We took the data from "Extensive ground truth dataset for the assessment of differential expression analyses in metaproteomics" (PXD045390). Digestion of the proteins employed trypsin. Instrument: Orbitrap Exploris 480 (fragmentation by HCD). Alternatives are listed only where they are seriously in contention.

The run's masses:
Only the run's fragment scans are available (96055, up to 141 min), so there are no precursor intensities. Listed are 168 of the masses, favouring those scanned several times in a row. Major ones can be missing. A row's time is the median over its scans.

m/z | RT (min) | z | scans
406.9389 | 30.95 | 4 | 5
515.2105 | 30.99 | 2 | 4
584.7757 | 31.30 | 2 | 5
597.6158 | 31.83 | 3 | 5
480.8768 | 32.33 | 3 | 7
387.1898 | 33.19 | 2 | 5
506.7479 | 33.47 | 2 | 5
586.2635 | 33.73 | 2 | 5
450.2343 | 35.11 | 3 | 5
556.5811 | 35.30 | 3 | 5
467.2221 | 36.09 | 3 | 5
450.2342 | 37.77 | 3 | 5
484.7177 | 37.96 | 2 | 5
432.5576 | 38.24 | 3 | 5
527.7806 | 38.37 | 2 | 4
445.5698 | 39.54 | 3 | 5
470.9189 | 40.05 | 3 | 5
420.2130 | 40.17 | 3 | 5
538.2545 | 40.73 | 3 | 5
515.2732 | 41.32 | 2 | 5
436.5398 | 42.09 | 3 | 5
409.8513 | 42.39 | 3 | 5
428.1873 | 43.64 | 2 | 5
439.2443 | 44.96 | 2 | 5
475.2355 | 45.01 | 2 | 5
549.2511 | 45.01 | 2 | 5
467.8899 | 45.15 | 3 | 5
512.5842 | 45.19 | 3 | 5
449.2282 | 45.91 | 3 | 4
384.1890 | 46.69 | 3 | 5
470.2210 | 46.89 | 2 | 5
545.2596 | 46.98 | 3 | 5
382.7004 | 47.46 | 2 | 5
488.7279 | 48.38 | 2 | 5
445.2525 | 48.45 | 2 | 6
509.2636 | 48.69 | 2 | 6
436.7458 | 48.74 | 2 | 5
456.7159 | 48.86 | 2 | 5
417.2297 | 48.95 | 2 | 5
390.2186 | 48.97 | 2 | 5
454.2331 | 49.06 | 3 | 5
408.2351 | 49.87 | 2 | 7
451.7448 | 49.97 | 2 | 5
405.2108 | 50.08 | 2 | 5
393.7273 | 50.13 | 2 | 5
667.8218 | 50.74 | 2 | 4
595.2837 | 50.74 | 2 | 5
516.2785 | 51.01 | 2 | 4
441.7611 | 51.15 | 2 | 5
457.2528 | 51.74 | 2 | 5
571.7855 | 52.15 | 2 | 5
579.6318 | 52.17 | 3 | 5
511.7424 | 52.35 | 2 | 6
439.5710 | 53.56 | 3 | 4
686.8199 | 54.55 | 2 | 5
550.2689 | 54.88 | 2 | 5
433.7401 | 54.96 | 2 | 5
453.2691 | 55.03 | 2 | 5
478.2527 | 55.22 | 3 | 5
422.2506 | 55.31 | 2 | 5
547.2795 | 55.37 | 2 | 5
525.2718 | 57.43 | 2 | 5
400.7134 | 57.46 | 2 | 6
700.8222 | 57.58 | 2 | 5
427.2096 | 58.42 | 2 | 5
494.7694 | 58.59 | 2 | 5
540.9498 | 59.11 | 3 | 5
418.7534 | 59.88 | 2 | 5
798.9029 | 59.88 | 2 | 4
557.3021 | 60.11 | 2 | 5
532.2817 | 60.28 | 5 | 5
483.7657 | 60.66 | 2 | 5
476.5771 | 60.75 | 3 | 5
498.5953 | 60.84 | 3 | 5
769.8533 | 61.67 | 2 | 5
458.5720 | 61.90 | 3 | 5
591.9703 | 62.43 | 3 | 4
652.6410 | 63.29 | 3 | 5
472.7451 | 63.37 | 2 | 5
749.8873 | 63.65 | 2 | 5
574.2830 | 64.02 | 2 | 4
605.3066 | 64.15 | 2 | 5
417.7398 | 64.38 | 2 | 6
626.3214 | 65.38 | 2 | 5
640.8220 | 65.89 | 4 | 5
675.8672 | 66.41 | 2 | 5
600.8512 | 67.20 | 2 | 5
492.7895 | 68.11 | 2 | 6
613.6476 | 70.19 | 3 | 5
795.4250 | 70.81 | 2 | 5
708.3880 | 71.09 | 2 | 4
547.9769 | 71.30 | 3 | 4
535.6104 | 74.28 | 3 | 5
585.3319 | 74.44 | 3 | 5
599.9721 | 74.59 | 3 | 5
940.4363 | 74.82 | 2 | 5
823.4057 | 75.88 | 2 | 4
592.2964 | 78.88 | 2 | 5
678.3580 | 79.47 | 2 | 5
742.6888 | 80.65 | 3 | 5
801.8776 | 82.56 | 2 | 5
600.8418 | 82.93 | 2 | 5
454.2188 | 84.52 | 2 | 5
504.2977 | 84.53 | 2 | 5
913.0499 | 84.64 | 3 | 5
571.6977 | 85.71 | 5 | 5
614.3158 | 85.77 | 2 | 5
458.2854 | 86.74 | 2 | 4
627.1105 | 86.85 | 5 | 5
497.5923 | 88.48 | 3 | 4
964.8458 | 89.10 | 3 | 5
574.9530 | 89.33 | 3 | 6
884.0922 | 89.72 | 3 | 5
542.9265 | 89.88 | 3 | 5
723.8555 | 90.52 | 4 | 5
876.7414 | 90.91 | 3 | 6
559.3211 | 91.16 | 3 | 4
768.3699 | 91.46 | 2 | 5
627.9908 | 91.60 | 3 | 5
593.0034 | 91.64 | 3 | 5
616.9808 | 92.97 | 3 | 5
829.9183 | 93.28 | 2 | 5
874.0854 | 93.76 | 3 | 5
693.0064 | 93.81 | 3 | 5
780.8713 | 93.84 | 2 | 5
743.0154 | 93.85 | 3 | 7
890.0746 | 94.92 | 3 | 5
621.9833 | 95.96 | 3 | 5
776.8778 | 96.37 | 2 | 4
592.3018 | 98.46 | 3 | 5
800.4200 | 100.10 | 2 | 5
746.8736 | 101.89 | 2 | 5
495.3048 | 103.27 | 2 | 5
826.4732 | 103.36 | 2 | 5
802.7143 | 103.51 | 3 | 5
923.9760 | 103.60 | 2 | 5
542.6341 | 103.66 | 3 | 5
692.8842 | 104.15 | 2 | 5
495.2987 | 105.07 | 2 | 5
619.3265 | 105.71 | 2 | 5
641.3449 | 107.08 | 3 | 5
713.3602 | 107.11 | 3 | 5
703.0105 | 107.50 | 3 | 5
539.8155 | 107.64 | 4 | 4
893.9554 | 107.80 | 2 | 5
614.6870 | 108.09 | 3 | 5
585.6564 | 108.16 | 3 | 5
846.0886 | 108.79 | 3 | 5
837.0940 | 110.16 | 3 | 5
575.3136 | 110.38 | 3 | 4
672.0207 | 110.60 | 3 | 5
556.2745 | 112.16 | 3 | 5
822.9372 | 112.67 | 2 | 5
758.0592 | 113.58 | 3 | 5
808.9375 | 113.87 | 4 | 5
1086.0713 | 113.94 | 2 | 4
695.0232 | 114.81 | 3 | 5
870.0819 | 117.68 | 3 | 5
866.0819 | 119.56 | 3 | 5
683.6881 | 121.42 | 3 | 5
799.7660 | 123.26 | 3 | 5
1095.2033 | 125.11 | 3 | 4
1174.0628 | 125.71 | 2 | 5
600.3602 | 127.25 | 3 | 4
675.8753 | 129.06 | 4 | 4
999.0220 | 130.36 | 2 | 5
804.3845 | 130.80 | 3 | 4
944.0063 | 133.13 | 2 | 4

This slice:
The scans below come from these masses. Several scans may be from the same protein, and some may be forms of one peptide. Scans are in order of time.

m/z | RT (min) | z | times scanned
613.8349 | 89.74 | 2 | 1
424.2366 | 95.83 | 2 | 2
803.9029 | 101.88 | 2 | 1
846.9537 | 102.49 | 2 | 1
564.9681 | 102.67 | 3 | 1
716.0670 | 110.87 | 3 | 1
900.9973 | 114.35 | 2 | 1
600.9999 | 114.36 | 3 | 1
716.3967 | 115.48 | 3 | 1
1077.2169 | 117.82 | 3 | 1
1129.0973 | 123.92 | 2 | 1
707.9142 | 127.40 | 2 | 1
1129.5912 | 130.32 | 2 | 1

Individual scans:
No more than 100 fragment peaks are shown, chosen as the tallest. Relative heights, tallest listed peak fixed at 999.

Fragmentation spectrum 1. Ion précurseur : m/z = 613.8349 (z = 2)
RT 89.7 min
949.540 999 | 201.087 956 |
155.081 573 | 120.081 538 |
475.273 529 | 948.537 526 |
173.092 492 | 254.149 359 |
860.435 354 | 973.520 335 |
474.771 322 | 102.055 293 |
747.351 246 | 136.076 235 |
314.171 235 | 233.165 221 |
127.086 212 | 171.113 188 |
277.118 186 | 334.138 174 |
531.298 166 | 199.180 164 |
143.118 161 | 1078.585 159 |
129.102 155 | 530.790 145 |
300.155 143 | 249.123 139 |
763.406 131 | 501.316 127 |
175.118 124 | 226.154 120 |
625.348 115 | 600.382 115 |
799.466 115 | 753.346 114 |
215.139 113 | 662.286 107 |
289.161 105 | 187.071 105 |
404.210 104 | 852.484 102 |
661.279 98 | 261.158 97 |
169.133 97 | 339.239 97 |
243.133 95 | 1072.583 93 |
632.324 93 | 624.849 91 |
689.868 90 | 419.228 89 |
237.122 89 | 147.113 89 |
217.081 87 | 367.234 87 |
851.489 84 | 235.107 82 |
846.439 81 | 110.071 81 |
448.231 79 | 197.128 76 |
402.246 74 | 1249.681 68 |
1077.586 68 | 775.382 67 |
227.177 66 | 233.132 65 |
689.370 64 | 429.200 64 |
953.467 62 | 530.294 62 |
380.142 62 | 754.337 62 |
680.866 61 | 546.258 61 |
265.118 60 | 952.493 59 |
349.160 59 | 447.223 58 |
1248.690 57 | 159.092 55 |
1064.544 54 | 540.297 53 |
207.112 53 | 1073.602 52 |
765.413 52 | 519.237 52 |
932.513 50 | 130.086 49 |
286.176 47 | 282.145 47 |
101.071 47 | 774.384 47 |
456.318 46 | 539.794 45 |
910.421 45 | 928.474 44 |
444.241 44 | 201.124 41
Top candidate: GPVLLDLDGAEK (0.99)
Protein: Glycosyl transferase family 28 C-terminal domain-containing protein (pRL110048, Q1M6Y9, Rhizobium johnstonii)
Peak identities: b2 at 155.081 | b3 at 254.149 | y8 at 860.435 | y9 at 973.520 | imm(E) at 102.055 | y7 at 747.351 | a2 at 127.086 | y1-H2O at 129.102 | a3 at 226.154 | y4 at 404.210 | a4 at 339.239 | y10 at 1072.583 | y6 at 632.324 | y1 at 147.113 | b4 at 367.234 | y5 at 519.237 | y1-NH3 at 130.086
Probable second peptide in the scan: AEIFEGLEPGGHVVLNR, 3+, precursor 612.99. Ions: y1 at 175.118 | b2 at 201.087 | y2 at 289.161 | b3 at 314.171 | y3 at 402.246 | y4 at 501.316 | y5 at 600.382 | y8 at 851.489 | y9 at 948.537 | y10 at 1077.586

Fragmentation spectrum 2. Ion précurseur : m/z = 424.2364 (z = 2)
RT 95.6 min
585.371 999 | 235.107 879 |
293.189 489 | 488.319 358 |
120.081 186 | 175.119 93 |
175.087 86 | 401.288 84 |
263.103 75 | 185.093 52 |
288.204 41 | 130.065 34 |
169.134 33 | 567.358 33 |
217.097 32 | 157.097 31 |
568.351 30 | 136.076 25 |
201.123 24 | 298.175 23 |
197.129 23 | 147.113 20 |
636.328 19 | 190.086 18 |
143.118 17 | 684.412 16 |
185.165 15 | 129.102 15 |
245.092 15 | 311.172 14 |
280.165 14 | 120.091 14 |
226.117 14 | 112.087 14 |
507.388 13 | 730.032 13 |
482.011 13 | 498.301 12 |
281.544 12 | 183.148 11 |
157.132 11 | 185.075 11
Top candidate: DFPSLLR (0.98)
Protein: Glycosyl transferase family 28 C-terminal domain-containing protein (pRL110048, Q1M6Y9, Rhizobium johnstonii)
Peak identities: y5 at 585.371 | a2 at 235.107 | y5^2 at 293.189 | y4 at 488.319 | imm(F) at 120.081 | y1 at 175.119 | y3 at 401.288 | b2 at 263.103 | internal PS at 185.093 | y2 at 288.204 | y5-H2O at 567.358 | internal PS-CO at 157.097 | y5-NH3 at 568.351 | internal SL at 201.123 | internal PSL at 298.175 | b2-H2O at 245.092 | internal PSL-H2O at 280.165 | imm(R-NH3) at 112.087

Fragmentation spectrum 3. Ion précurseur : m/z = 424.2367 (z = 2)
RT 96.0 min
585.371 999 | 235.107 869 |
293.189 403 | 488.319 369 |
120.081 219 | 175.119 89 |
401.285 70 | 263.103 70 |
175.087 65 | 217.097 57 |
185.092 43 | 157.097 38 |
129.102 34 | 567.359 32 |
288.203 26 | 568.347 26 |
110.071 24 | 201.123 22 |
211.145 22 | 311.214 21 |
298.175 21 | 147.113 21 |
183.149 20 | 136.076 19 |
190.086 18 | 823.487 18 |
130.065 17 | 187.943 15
The same precursor as scan 2 and at about the same time. The peaks in common include that scan's b2, y1, y2, y3, y4, y5 and y5^2.
Top candidate: DFPSLLR (0.98)
Protein: Glycosyl transferase family 28 C-terminal domain-containing protein (pRL110048, Q1M6Y9, Rhizobium johnstonii)
Peak identities: y5 at 585.371 | a2 at 235.107 | y5^2 at 293.189 | y4 at 488.319 | imm(F) at 120.081 | y1 at 175.119 | y3 at 401.285 | b2 at 263.103 | internal PS at 185.092 | internal PS-CO at 157.097 | y5-H2O at 567.359 | y2 at 288.203 | y5-NH3 at 568.347 | internal SL at 201.123 | internal PSL at 298.175

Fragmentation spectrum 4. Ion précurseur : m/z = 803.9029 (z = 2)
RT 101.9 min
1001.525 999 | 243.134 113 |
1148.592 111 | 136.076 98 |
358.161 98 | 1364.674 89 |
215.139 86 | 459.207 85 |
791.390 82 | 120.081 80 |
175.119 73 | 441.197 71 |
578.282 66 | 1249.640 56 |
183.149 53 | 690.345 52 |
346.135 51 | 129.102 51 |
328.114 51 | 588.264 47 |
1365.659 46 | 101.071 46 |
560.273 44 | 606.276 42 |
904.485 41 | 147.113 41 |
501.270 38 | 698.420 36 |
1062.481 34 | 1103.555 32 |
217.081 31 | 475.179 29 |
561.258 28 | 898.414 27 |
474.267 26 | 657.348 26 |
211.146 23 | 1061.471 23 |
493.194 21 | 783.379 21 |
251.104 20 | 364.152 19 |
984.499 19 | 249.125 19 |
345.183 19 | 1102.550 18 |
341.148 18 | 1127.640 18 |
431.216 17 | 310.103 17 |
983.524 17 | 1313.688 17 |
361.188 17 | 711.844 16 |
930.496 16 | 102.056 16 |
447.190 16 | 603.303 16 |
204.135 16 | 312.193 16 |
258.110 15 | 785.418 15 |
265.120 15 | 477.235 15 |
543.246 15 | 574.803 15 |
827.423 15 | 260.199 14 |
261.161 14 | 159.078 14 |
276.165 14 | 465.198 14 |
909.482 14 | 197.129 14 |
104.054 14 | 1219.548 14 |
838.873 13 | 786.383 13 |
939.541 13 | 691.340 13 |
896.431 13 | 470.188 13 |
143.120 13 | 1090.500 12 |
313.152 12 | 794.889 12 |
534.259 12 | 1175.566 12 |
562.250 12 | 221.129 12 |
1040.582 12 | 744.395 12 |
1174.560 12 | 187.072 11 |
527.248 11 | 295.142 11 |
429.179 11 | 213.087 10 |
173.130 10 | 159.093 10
Top candidate: LEDTFPLTSEIADR (0.99)
Protein: Glycosyl transferase family 28 C-terminal domain-containing protein (pRL110048, Q1M6Y9, Rhizobium johnstonii)
Peak identities: y9 at 1001.525 | b2 at 243.134 | y10 at 1148.592 | b3 at 358.161 | y12 at 1364.674 | a2 at 215.139 | b4 at 459.207 | y7 at 791.390 | imm(F) at 120.081 | y1 at 175.119 | b4-H2O at 441.197 | a5 at 578.282 | y11 at 1249.640 | internal PL-CO at 183.149 | y6 at 690.345 | b5-H2O at 588.264 | b5 at 606.276 | y8 at 904.485 | y9^2 at 501.270 | internal DT at 217.081 | y4 at 474.267 | internal PL at 211.146 | internal EDTF at 493.194 | internal DTF at 364.152 | y9-NH3 at 984.499 | internal TF at 249.125 | a4 at 431.216 | y9-H2O at 983.524 | y3 at 361.188 | imm(E) at 102.056 | y5 at 603.303 | internal PLT at 312.193 | y10^2 at 574.803 | internal AD-CO at 159.078 | precursor-H2O^2 at 794.889 | internal TF-CO at 221.129 | internal AD at 187.072
Probable second peptide in the scan: FSYSSM[Oxidation]TTPSQLYDYNMVTR, 3+, precursor 803.02. Ions: y2 at 276.165 | y6 at 783.379 | y7 at 898.414 | y8 at 1061.471 | y9 at 1174.560

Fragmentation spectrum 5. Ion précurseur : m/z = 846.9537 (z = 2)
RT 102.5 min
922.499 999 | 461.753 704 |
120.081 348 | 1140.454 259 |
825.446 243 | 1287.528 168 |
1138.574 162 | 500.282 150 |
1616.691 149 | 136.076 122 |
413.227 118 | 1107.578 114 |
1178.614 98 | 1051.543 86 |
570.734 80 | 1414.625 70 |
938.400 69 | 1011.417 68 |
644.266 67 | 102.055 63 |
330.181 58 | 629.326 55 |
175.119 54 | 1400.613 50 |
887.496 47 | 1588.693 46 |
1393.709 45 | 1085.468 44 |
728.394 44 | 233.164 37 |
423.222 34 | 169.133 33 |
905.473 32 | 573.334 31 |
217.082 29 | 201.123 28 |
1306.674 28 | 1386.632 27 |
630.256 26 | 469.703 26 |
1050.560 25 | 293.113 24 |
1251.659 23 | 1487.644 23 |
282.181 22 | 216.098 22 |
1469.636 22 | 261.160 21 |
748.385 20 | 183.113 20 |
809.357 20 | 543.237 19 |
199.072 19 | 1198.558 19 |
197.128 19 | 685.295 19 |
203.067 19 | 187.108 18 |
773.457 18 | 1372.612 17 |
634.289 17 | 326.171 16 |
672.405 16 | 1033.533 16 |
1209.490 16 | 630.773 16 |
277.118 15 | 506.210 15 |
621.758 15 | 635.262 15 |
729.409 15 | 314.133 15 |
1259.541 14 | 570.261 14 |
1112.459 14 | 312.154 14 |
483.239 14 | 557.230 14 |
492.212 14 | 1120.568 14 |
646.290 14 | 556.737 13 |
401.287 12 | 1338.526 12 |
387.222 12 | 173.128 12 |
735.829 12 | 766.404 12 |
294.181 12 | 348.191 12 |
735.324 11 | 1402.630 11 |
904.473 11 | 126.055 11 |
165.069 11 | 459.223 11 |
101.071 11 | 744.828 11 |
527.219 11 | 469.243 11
Top candidate: VSISQAGYNTVGDLLR (0.90)
Protein: Glycosyl transferase family 28 C-terminal domain-containing protein (pRL110048, Q1M6Y9, Rhizobium johnstonii)
Peak identities: imm(Y) at 136.076 | y10 at 1107.578 | y11 at 1178.614 | y1 at 175.119 | y8 at 887.496 | y13 at 1393.709 | y5 at 573.334 | y12 at 1306.674 | y9 at 1050.560 | b3-H2O at 282.181 | b2 at 187.108 | y7 at 773.457 | y6 at 672.405 | y9-NH3 at 1033.533 | b11 at 1120.568 | y3 at 401.287 | b4 at 387.222 | imm(Q) at 101.071
Probable second peptide in the scan: SDPNRDYYEFLSEPPVEPVER, 3+, precursor 846.73. Ions: b2 at 203.067 | y4 at 500.282 | b5 at 570.261 | y5 at 629.326 | y6 at 728.394 | y7 at 825.446 | y8 at 922.499 | b8 at 1011.417 | y9 at 1051.543 | y10 at 1138.574 | b9 at 1140.454 | y11 at 1251.659 | b10 at 1287.528 | b11 at 1400.613 | b12 at 1487.644 | b13 at 1616.691

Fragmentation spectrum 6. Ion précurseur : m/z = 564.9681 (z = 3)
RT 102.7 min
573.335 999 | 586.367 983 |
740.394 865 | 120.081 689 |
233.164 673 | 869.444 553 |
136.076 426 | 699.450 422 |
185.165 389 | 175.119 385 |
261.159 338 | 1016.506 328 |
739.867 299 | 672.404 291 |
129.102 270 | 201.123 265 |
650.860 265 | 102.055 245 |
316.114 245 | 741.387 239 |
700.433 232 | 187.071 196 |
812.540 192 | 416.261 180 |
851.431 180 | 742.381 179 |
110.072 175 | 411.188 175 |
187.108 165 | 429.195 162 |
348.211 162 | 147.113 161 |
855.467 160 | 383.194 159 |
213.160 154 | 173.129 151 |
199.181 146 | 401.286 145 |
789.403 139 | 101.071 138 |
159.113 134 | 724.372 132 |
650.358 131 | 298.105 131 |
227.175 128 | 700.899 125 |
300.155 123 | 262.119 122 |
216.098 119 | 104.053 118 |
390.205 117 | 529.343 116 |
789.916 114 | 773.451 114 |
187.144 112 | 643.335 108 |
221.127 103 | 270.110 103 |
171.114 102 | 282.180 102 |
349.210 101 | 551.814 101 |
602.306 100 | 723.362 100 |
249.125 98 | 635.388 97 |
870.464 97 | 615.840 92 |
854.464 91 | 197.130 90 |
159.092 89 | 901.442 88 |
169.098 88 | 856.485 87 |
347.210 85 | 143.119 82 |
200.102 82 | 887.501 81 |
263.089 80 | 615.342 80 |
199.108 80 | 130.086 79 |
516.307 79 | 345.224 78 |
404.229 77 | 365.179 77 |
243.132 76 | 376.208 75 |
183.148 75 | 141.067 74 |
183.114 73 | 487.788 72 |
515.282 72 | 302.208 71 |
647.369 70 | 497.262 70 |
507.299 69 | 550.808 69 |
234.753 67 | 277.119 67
Same neutral mass as scan 5, in a different charge state and at about the same time. Recurring here: scan 5's b2, y1, y3, y5, y6, y7 and y8.
Top candidate: VSISQAGYNTVGDLLR (0.99)
Protein: Glycosyl transferase family 28 C-terminal domain-containing protein (pRL110048, Q1M6Y9, Rhizobium johnstonii)
Peak identities: y5 at 573.335 | imm(Y) at 136.076 | y1 at 175.119 | y6 at 672.404 | b2 at 187.108 | y3 at 401.286 | imm(Q) at 101.071 | a2 at 159.113 | y7 at 773.451 | b7 at 643.335 | b3-H2O at 282.180 | y8-NH3 at 870.464 | b2-H2O at 169.098 | y8 at 887.501 | a7 at 615.342 | b5 at 515.282
Probable second peptide in the scan: IFEPFFTTK, 2+, precursor 565.30. Ions: y1 at 147.113 | b2 at 261.159 | y3 at 349.210 | b3 at 390.205 | y6 at 740.394 | y7 at 869.444 | y8 at 1016.506

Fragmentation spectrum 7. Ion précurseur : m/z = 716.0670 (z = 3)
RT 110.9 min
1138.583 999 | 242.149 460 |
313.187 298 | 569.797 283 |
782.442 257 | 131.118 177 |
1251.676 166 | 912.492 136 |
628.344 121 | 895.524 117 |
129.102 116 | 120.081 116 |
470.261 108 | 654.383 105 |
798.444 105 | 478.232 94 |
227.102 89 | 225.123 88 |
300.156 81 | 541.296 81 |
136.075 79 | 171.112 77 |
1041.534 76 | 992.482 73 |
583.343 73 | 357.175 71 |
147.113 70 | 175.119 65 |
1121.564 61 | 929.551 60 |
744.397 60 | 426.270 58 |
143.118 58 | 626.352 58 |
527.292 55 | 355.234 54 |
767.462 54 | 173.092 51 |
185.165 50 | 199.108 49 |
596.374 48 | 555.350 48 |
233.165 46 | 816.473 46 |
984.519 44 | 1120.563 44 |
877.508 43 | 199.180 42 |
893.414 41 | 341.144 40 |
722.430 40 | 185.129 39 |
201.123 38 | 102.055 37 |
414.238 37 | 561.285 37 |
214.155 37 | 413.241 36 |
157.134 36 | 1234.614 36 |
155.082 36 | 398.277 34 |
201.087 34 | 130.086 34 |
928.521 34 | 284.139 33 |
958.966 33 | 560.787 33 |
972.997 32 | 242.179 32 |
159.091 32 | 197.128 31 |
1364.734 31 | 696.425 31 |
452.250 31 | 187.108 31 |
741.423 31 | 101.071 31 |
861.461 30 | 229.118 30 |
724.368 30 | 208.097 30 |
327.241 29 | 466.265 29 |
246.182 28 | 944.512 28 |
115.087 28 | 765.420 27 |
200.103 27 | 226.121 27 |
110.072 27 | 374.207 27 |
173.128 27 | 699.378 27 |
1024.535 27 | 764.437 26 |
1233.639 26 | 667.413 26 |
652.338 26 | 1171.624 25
Top candidate: LQALGLADILPENGLTSGHVK (0.99)
Protein: Glycosyl transferase family 28 C-terminal domain-containing protein (pRL110048, Q1M6Y9, Rhizobium johnstonii)
Peak identities: y11 at 1138.583 | b2 at 242.149 | b3 at 313.187 | y11^2 at 569.797 | b8 at 782.442 | y12 at 1251.676 | y9 at 912.492 | y6 at 628.344 | b9 at 895.524 | y1-H2O at 129.102 | y8 at 798.444 | internal PE at 227.102 | b2-NH3 at 225.123 | internal LAD at 300.156 | internal LG at 171.112 | y10 at 1041.534 | internal GLAD at 357.175 | y1 at 147.113 | y11-NH3 at 1121.564 | b4 at 426.270 | internal LG-CO at 143.118 | y5 at 527.292 | internal ALGL at 355.234 | internal PE-CO at 199.108 | b6 at 596.374 | y11-H2O at 1120.563 | b9-H2O at 877.508 | internal PEN at 341.144 | internal AL at 185.129 | internal DI-CO at 201.123 | imm(E) at 102.055 | y11-NH3^2 at 561.285 | a2 at 214.155 | internal LADI at 413.241 | internal AL-CO at 157.134 | a4 at 398.277 | y1-NH3 at 130.086 | y11-H2O^2 at 560.787 | y13 at 1364.734 | y7 at 741.423 | imm(Q) at 101.071 | internal DI at 229.118 | b5-NH3 at 466.265 | y2 at 246.182 | y19-NH3^2 at 944.512 | b8-NH3 at 765.420 | internal QA at 200.103 | imm(H) at 110.072 | b8-H2O at 764.437 | b7 at 667.413

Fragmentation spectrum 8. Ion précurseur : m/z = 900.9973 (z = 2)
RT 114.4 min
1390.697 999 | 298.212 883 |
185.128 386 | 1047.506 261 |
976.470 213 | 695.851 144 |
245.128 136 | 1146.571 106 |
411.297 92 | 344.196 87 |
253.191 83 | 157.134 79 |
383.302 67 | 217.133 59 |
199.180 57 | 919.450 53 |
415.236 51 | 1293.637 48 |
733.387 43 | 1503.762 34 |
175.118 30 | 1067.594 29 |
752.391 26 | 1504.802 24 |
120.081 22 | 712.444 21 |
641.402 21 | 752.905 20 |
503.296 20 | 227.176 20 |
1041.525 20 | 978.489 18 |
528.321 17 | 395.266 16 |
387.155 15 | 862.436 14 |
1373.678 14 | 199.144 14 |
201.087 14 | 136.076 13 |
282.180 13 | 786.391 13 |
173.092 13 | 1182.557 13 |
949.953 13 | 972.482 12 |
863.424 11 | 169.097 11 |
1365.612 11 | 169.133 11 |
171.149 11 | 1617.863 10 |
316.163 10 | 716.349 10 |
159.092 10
Top candidate: AILIPFVAGGETEQTVR (0.99)
Protein: Glycosyl transferase family 28 C-terminal domain-containing protein (pRL110048, Q1M6Y9, Rhizobium johnstonii)
Peak identities: y13 at 1390.697 | b3 at 298.212 | b2 at 185.128 | y10 at 1047.506 | y9 at 976.470 | y13^2 at 695.851 | internal PF at 245.128 | y11 at 1146.571 | b4 at 411.297 | internal PFV at 344.196 | a2 at 157.134 | a4 at 383.302 | internal PF-CO at 217.133 | internal IL-CO at 199.180 | y8 at 919.450 | internal PFVA at 415.236 | y12 at 1293.637 | y6 at 733.387 | y14 at 1503.762 | y1 at 175.118 | y14^2 at 752.391 | imm(F) at 120.081 | y4 at 503.296 | internal IL at 227.176 | y7 at 862.436 | y13-NH3 at 1373.678 | y6-NH3 at 716.349

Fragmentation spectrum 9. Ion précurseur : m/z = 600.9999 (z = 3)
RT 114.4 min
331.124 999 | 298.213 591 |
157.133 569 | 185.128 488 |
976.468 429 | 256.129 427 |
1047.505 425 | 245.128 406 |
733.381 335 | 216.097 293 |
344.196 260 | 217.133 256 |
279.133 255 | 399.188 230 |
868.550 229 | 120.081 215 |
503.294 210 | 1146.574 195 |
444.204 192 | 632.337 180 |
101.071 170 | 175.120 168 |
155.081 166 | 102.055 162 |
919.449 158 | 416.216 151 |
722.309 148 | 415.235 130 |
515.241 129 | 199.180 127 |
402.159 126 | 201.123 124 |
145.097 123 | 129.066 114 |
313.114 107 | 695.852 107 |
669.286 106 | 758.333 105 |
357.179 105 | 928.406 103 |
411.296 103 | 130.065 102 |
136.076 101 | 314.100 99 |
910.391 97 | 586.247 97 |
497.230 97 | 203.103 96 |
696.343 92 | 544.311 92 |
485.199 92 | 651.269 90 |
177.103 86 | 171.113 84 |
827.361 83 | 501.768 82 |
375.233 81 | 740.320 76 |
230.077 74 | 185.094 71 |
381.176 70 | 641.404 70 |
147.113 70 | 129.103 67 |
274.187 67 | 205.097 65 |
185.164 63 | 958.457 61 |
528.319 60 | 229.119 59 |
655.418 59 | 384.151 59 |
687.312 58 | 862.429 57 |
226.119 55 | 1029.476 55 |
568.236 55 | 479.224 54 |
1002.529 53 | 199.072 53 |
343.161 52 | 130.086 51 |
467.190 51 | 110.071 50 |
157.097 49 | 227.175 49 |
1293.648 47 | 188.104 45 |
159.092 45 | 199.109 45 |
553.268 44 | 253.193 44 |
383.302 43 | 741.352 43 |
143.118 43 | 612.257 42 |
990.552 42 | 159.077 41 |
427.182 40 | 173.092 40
The same neutral mass as scan 8, at another charge and at about the same time. Shared peaks include scan 8's y6, y7, y8, y9, y10, y11, y12 and y13^2.
Top candidate: AILIPFVAGGETEQTVR (0.99)
Protein: Glycosyl transferase family 28 C-terminal domain-containing protein (pRL110048, Q1M6Y9, Rhizobium johnstonii)
Peak identities: b3 at 298.213 | a2 at 157.133 | b2 at 185.128 | y9 at 976.468 | y10 at 1047.505 | y6 at 733.381 | internal PFV at 344.196 | imm(F) at 120.081 | y4 at 503.294 | y11 at 1146.574 | y5 at 632.337 | imm(Q) at 101.071 | y1 at 175.120 | imm(E) at 102.055 | y8 at 919.449 | internal PFVA at 415.235 | y13^2 at 695.852 | b4 at 411.296 | y3 at 375.233 | y2 at 274.187 | y9-H2O at 958.457 | b6 at 655.418 | y7 at 862.429 | y12 at 1293.648 | a4 at 383.302

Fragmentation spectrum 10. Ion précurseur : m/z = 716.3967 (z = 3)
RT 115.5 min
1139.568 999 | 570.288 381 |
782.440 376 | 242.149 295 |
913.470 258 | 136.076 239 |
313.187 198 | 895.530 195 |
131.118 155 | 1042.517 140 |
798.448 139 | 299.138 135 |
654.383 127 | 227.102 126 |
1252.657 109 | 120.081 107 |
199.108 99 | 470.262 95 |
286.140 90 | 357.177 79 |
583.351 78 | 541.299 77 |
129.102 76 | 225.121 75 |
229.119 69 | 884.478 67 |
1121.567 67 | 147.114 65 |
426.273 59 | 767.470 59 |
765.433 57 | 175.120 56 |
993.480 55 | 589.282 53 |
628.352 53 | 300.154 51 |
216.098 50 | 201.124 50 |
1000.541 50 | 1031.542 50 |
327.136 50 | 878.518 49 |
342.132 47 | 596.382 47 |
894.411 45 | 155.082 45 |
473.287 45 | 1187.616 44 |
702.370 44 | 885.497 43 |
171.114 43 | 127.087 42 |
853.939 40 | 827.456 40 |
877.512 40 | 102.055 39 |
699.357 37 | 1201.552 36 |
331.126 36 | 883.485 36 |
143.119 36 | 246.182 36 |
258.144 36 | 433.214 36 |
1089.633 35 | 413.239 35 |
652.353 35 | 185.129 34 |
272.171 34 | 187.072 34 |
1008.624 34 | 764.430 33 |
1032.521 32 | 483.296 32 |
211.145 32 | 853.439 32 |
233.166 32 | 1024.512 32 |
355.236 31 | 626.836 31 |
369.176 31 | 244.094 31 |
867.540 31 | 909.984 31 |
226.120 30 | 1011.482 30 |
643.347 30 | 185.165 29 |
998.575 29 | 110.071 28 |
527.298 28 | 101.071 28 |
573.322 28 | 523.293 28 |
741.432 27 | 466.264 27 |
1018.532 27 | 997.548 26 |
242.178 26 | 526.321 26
Relative to scan 7, this peptide measures about 0.99 Da heavier. Recurring here: scan 7's b8, b9, y1, y2, y5, y6, y7 and y8. Shifted by that mass, divided by the ion's charge: that scan's y9 to 913.470, y10 to 1042.517, y11 to 1139.568, y11^2 to 570.288, y12 to 1252.657.
Top candidate: LQALGLADILPEN[Deamidated]GLTSGHVK (0.99)
Protein: Glycosyl transferase family 28 C-terminal domain-containing protein (pRL110048, Q1M6Y9, Rhizobium johnstonii)
Peak identities: y11 at 1139.568 | y11^2 at 570.288 | b8 at 782.440 | b2 at 242.149 | y9 at 913.470 | b3 at 313.187 | b9 at 895.530 | y10 at 1042.517 | y8 at 798.448 | internal PE at 227.102 | y12 at 1252.657 | internal PE-CO at 199.108 | internal N[Deamidated]GL at 286.140 | internal GLAD at 357.177 | y1-H2O at 129.102 | b2-NH3 at 225.121 | internal DI at 229.119 | y11-H2O at 1121.567 | y1 at 147.114 | b4 at 426.273 | y6 at 628.352 | internal LAD at 300.154 | internal DI-CO at 201.124 | internal PEN[Deamidated] at 342.132 | b6 at 596.382 | internal LG at 171.114 | b9-H2O at 877.512 | imm(E) at 102.055 | internal LG-CO at 143.119 | y2 at 246.182 | internal LADI at 413.239 | internal AL at 185.129 | internal AD at 187.072 | b10 at 1008.624 | b8-H2O at 764.430 | b5 at 483.296 | internal LP at 211.145 | y10-H2O at 1024.512 | internal ALGL at 355.236 | y12^2 at 626.836 | imm(H) at 110.071 | y5 at 527.298 | imm(Q) at 101.071 | y7 at 741.432 | b5-NH3 at 466.264

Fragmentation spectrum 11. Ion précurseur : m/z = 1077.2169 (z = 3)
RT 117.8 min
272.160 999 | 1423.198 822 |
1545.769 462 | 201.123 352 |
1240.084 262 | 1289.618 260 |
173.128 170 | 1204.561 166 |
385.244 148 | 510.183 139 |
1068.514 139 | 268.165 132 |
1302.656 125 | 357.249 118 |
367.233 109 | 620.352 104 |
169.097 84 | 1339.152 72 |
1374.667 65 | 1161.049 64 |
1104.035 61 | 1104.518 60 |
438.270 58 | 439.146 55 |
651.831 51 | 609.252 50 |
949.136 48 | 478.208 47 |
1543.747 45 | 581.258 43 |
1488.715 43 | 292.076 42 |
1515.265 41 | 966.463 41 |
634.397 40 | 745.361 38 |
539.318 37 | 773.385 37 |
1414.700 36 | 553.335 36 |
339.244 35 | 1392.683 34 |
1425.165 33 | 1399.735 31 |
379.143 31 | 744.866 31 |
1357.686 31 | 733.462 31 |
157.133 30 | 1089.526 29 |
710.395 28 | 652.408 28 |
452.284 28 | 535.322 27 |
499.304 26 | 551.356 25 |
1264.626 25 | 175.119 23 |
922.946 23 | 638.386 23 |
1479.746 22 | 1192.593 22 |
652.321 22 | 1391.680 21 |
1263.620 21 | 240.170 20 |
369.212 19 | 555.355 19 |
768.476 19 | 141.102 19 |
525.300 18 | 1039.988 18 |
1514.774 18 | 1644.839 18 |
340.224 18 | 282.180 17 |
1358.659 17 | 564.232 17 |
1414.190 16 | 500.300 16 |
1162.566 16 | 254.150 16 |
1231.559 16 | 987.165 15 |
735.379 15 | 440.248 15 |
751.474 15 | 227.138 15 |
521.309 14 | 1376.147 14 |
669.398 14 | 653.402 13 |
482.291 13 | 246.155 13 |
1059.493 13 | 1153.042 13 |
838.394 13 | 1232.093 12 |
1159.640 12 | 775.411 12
Top candidate: TVALPAVVASNAGFSGLADADGRPAGEDFLNAR (0.99)
Protein: Glycosyl transferase family 28 C-terminal domain-containing protein (pRL110048, Q1M6Y9, Rhizobium johnstonii)
Peak identities: b3 at 272.160 | y29^2 at 1423.198 | b2 at 201.123 | y25^2 at 1240.084 | y26^2 at 1289.618 | a2 at 173.128 | y24^2 at 1204.561 | b4 at 385.244 | y21^2 at 1068.514 | internal PAV at 268.165 | y12 at 1302.656 | a4 at 357.249 | b4-H2O at 367.233 | y5 at 620.352 | internal PA at 169.097 | y27^2 at 1339.152 | y28^2 at 1374.667 | y23^2 at 1161.049 | y22^2 at 1104.035 | internal PAVVA at 438.270 | y12^2 at 651.831 | y14 at 1488.715 | y31^2 at 1515.265 | y19^2 at 966.463 | b7-H2O at 634.397 | y14^2+i at 745.361 | y29-NH3^2 at 1414.700 | b6 at 553.335 | y14^2 at 744.866 | b8-H2O at 733.462 | y10 at 1089.526 | b7 at 652.408 | b6-H2O at 535.322 | y1 at 175.119 | y18^2 at 922.946 | y30^2 at 1479.746 | internal PA-CO at 141.102 | internal PAVVAS at 525.300 | y20^2 at 1039.988 | internal ALP at 282.180 | y29-H2O^2 at 1414.190 | b3-H2O at 254.150 | y25-NH3^2 at 1231.559 | y6 at 735.379 | b8 at 751.474 | b5 at 482.291 | y2 at 246.155 | y21-H2O^2 at 1059.493
Probable second peptide in the scan: MC[Carbamidomethyl]FAVPC[Carbamidomethyl]EEYVVNPVLAR, 2+, precursor 1077.51. Ions: b2 at 292.076 | b3 at 439.146 | b4 at 510.183 | b5 at 609.252 | y7 at 768.476 | y10 at 1159.640 | y13 at 1545.769 | y14 at 1644.839

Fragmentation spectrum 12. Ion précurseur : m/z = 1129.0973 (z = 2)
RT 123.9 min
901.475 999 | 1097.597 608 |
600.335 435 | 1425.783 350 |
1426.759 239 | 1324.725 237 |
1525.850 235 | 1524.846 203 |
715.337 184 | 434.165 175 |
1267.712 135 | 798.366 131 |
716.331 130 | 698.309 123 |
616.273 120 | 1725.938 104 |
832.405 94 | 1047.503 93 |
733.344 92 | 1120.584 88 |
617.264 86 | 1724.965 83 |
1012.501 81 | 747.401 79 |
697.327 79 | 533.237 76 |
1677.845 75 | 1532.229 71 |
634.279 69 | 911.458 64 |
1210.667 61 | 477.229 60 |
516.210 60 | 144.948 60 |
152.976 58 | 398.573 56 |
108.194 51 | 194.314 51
Top candidate: NGFDVTVVTGGLPVPGFPGEGIK (0.99)
Protein: Glycosyl transferase family 28 C-terminal domain-containing protein (pRL110048, Q1M6Y9, Rhizobium johnstonii)
Peak identities: y9 at 901.475 | y11 at 1097.597 | y6 at 600.335 | y15 at 1425.783 | y14 at 1324.725 | y16+i at 1525.850 | y16 at 1524.846 | b7-H2O at 715.337 | b4 at 434.165 | y13 at 1267.712 | b7-NH3 at 716.331 | b6-H2O at 616.273 | b8 at 832.405 | b11 at 1047.503 | b7 at 733.344 | precursor-NH3^2 at 1120.584 | b6-NH3 at 617.264 | y18 at 1724.965 | y7 at 747.401 | b5 at 533.237 | b6 at 634.279 | y12 at 1210.667 | b5-NH3 at 516.210

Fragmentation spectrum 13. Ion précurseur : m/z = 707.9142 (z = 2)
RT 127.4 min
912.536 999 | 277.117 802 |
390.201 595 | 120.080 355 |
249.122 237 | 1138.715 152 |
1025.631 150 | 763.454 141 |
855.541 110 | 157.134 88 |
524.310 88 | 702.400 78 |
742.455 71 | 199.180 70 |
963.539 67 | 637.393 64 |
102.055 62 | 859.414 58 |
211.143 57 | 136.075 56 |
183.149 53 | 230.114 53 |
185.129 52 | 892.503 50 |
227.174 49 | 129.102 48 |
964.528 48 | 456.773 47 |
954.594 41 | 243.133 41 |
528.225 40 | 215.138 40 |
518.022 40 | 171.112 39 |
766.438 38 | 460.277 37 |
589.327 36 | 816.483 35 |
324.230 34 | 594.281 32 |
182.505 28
Top candidate: FELLPLLEAIEK (0.99)
Protein: Glycosyl transferase family 28 C-terminal domain-containing protein (pRL110048, Q1M6Y9, Rhizobium johnstonii)
Peak identities: y8 at 912.536 | b2 at 277.117 | b3 at 390.201 | imm(F) at 120.080 | a2 at 249.122 | y10 at 1138.715 | y9 at 1025.631 | internal AI-CO at 157.134 | internal PLLEA at 524.310 | y6 at 702.400 | internal LL-CO at 199.180 | internal PLLEAI at 637.393 | imm(E) at 102.055 | internal LP at 211.143 | internal LP-CO at 183.149 | internal AI at 185.129 | internal LL at 227.174 | y1-H2O at 129.102 | y8^2 at 456.773 | internal EL at 243.133 | internal EL-CO at 215.138 | y4 at 460.277 | y5 at 589.327 | internal LLP at 324.230

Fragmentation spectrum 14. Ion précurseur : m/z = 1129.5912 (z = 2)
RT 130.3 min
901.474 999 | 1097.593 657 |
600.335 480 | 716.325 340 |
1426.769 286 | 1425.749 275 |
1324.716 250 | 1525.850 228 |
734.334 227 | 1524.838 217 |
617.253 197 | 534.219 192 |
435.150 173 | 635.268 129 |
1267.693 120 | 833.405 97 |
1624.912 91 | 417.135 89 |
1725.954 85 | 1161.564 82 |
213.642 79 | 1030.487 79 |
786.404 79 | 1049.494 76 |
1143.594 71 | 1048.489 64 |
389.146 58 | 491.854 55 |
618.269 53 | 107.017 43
Top candidate: DGFDVTVVTGGLPVPGFPGEGIK (0.99)
Protein: Glycosyl transferase family 28 C-terminal domain-containing protein (pRL110048, Q1M6Y9, Rhizobium johnstonii) (or a close relative)
Peak identities: y9 at 901.474 | y11 at 1097.593 | y6 at 600.335 | b7-H2O at 716.325 | y15 at 1425.749 | y14 at 1324.716 | y16+i at 1525.850 | b7 at 734.334 | y16 at 1524.838 | b6-H2O at 617.253 | b5 at 534.219 | b4 at 435.150 | b6 at 635.268 | y13 at 1267.693 | b8 at 833.405 | b4-H2O at 417.135 | b12 at 1161.564 | b11-H2O at 1030.487 | y8-H2O at 786.404 | b11+i at 1049.494 | b11 at 1048.489

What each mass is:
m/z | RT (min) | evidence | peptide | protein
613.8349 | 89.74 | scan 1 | GPVLLDLDGAEK | Glycosyl transferase family 28 C-terminal domain-containing protein (Q1M6Y9)
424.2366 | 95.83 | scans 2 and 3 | DFPSLLR | Glycosyl transferase family 28 C-terminal domain-containing protein (Q1M6Y9)
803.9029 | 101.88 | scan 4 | LEDTFPLTSEIADR | Glycosyl transferase family 28 C-terminal domain-containing protein (Q1M6Y9)
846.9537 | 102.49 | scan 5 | VSISQAGYNTVGDLLR | Glycosyl transferase family 28 C-terminal domain-containing protein (Q1M6Y9)
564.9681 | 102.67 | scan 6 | VSISQAGYNTVGDLLR | Glycosyl transferase family 28 C-terminal domain-containing protein (Q1M6Y9)
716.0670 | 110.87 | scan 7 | LQALGLADILPENGLTSGHVK | Glycosyl transferase family 28 C-terminal domain-containing protein (Q1M6Y9)
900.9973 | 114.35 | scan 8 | AILIPFVAGGETEQTVR | Glycosyl transferase family 28 C-terminal domain-containing protein (Q1M6Y9)
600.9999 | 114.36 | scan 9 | AILIPFVAGGETEQTVR | Glycosyl transferase family 28 C-terminal domain-containing protein (Q1M6Y9)
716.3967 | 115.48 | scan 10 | LQALGLADILPEN[Deamidated]GLTSGHVK | Glycosyl transferase family 28 C-terminal domain-containing protein (Q1M6Y9)
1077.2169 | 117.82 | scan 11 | TVALPAVVASNAGFSGLADADGRPAGEDFLNAR | Glycosyl transferase family 28 C-terminal domain-containing protein (Q1M6Y9)
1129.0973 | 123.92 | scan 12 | NGFDVTVVTGGLPVPGFPGEGIK | Glycosyl transferase family 28 C-terminal domain-containing protein (Q1M6Y9)
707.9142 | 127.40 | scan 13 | FELLPLLEAIEK | Glycosyl transferase family 28 C-terminal domain-containing protein (Q1M6Y9)
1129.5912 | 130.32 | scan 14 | DGFDVTVVTGGLPVPGFPGEGIK | Glycosyl transferase family 28 C-terminal domain-containing protein (Q1M6Y9) (or a close relative)

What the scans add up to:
- Scans 1, 2, 3, 4, 5, 6, 7, 8, 9, 10, 11, 12, 13 and 14: 10 peptides of Glycosyl transferase family 28 C-terminal domain-containing protein (pRL110048, Q1M6Y9, Rhizobium johnstonii). These scans cover residues 32-87, 117-128, 177-190, 273-279, 283-298, 303-319, 323-343 and 356-367 of its 381 residues. 1 of the peptides could also come from a close relative.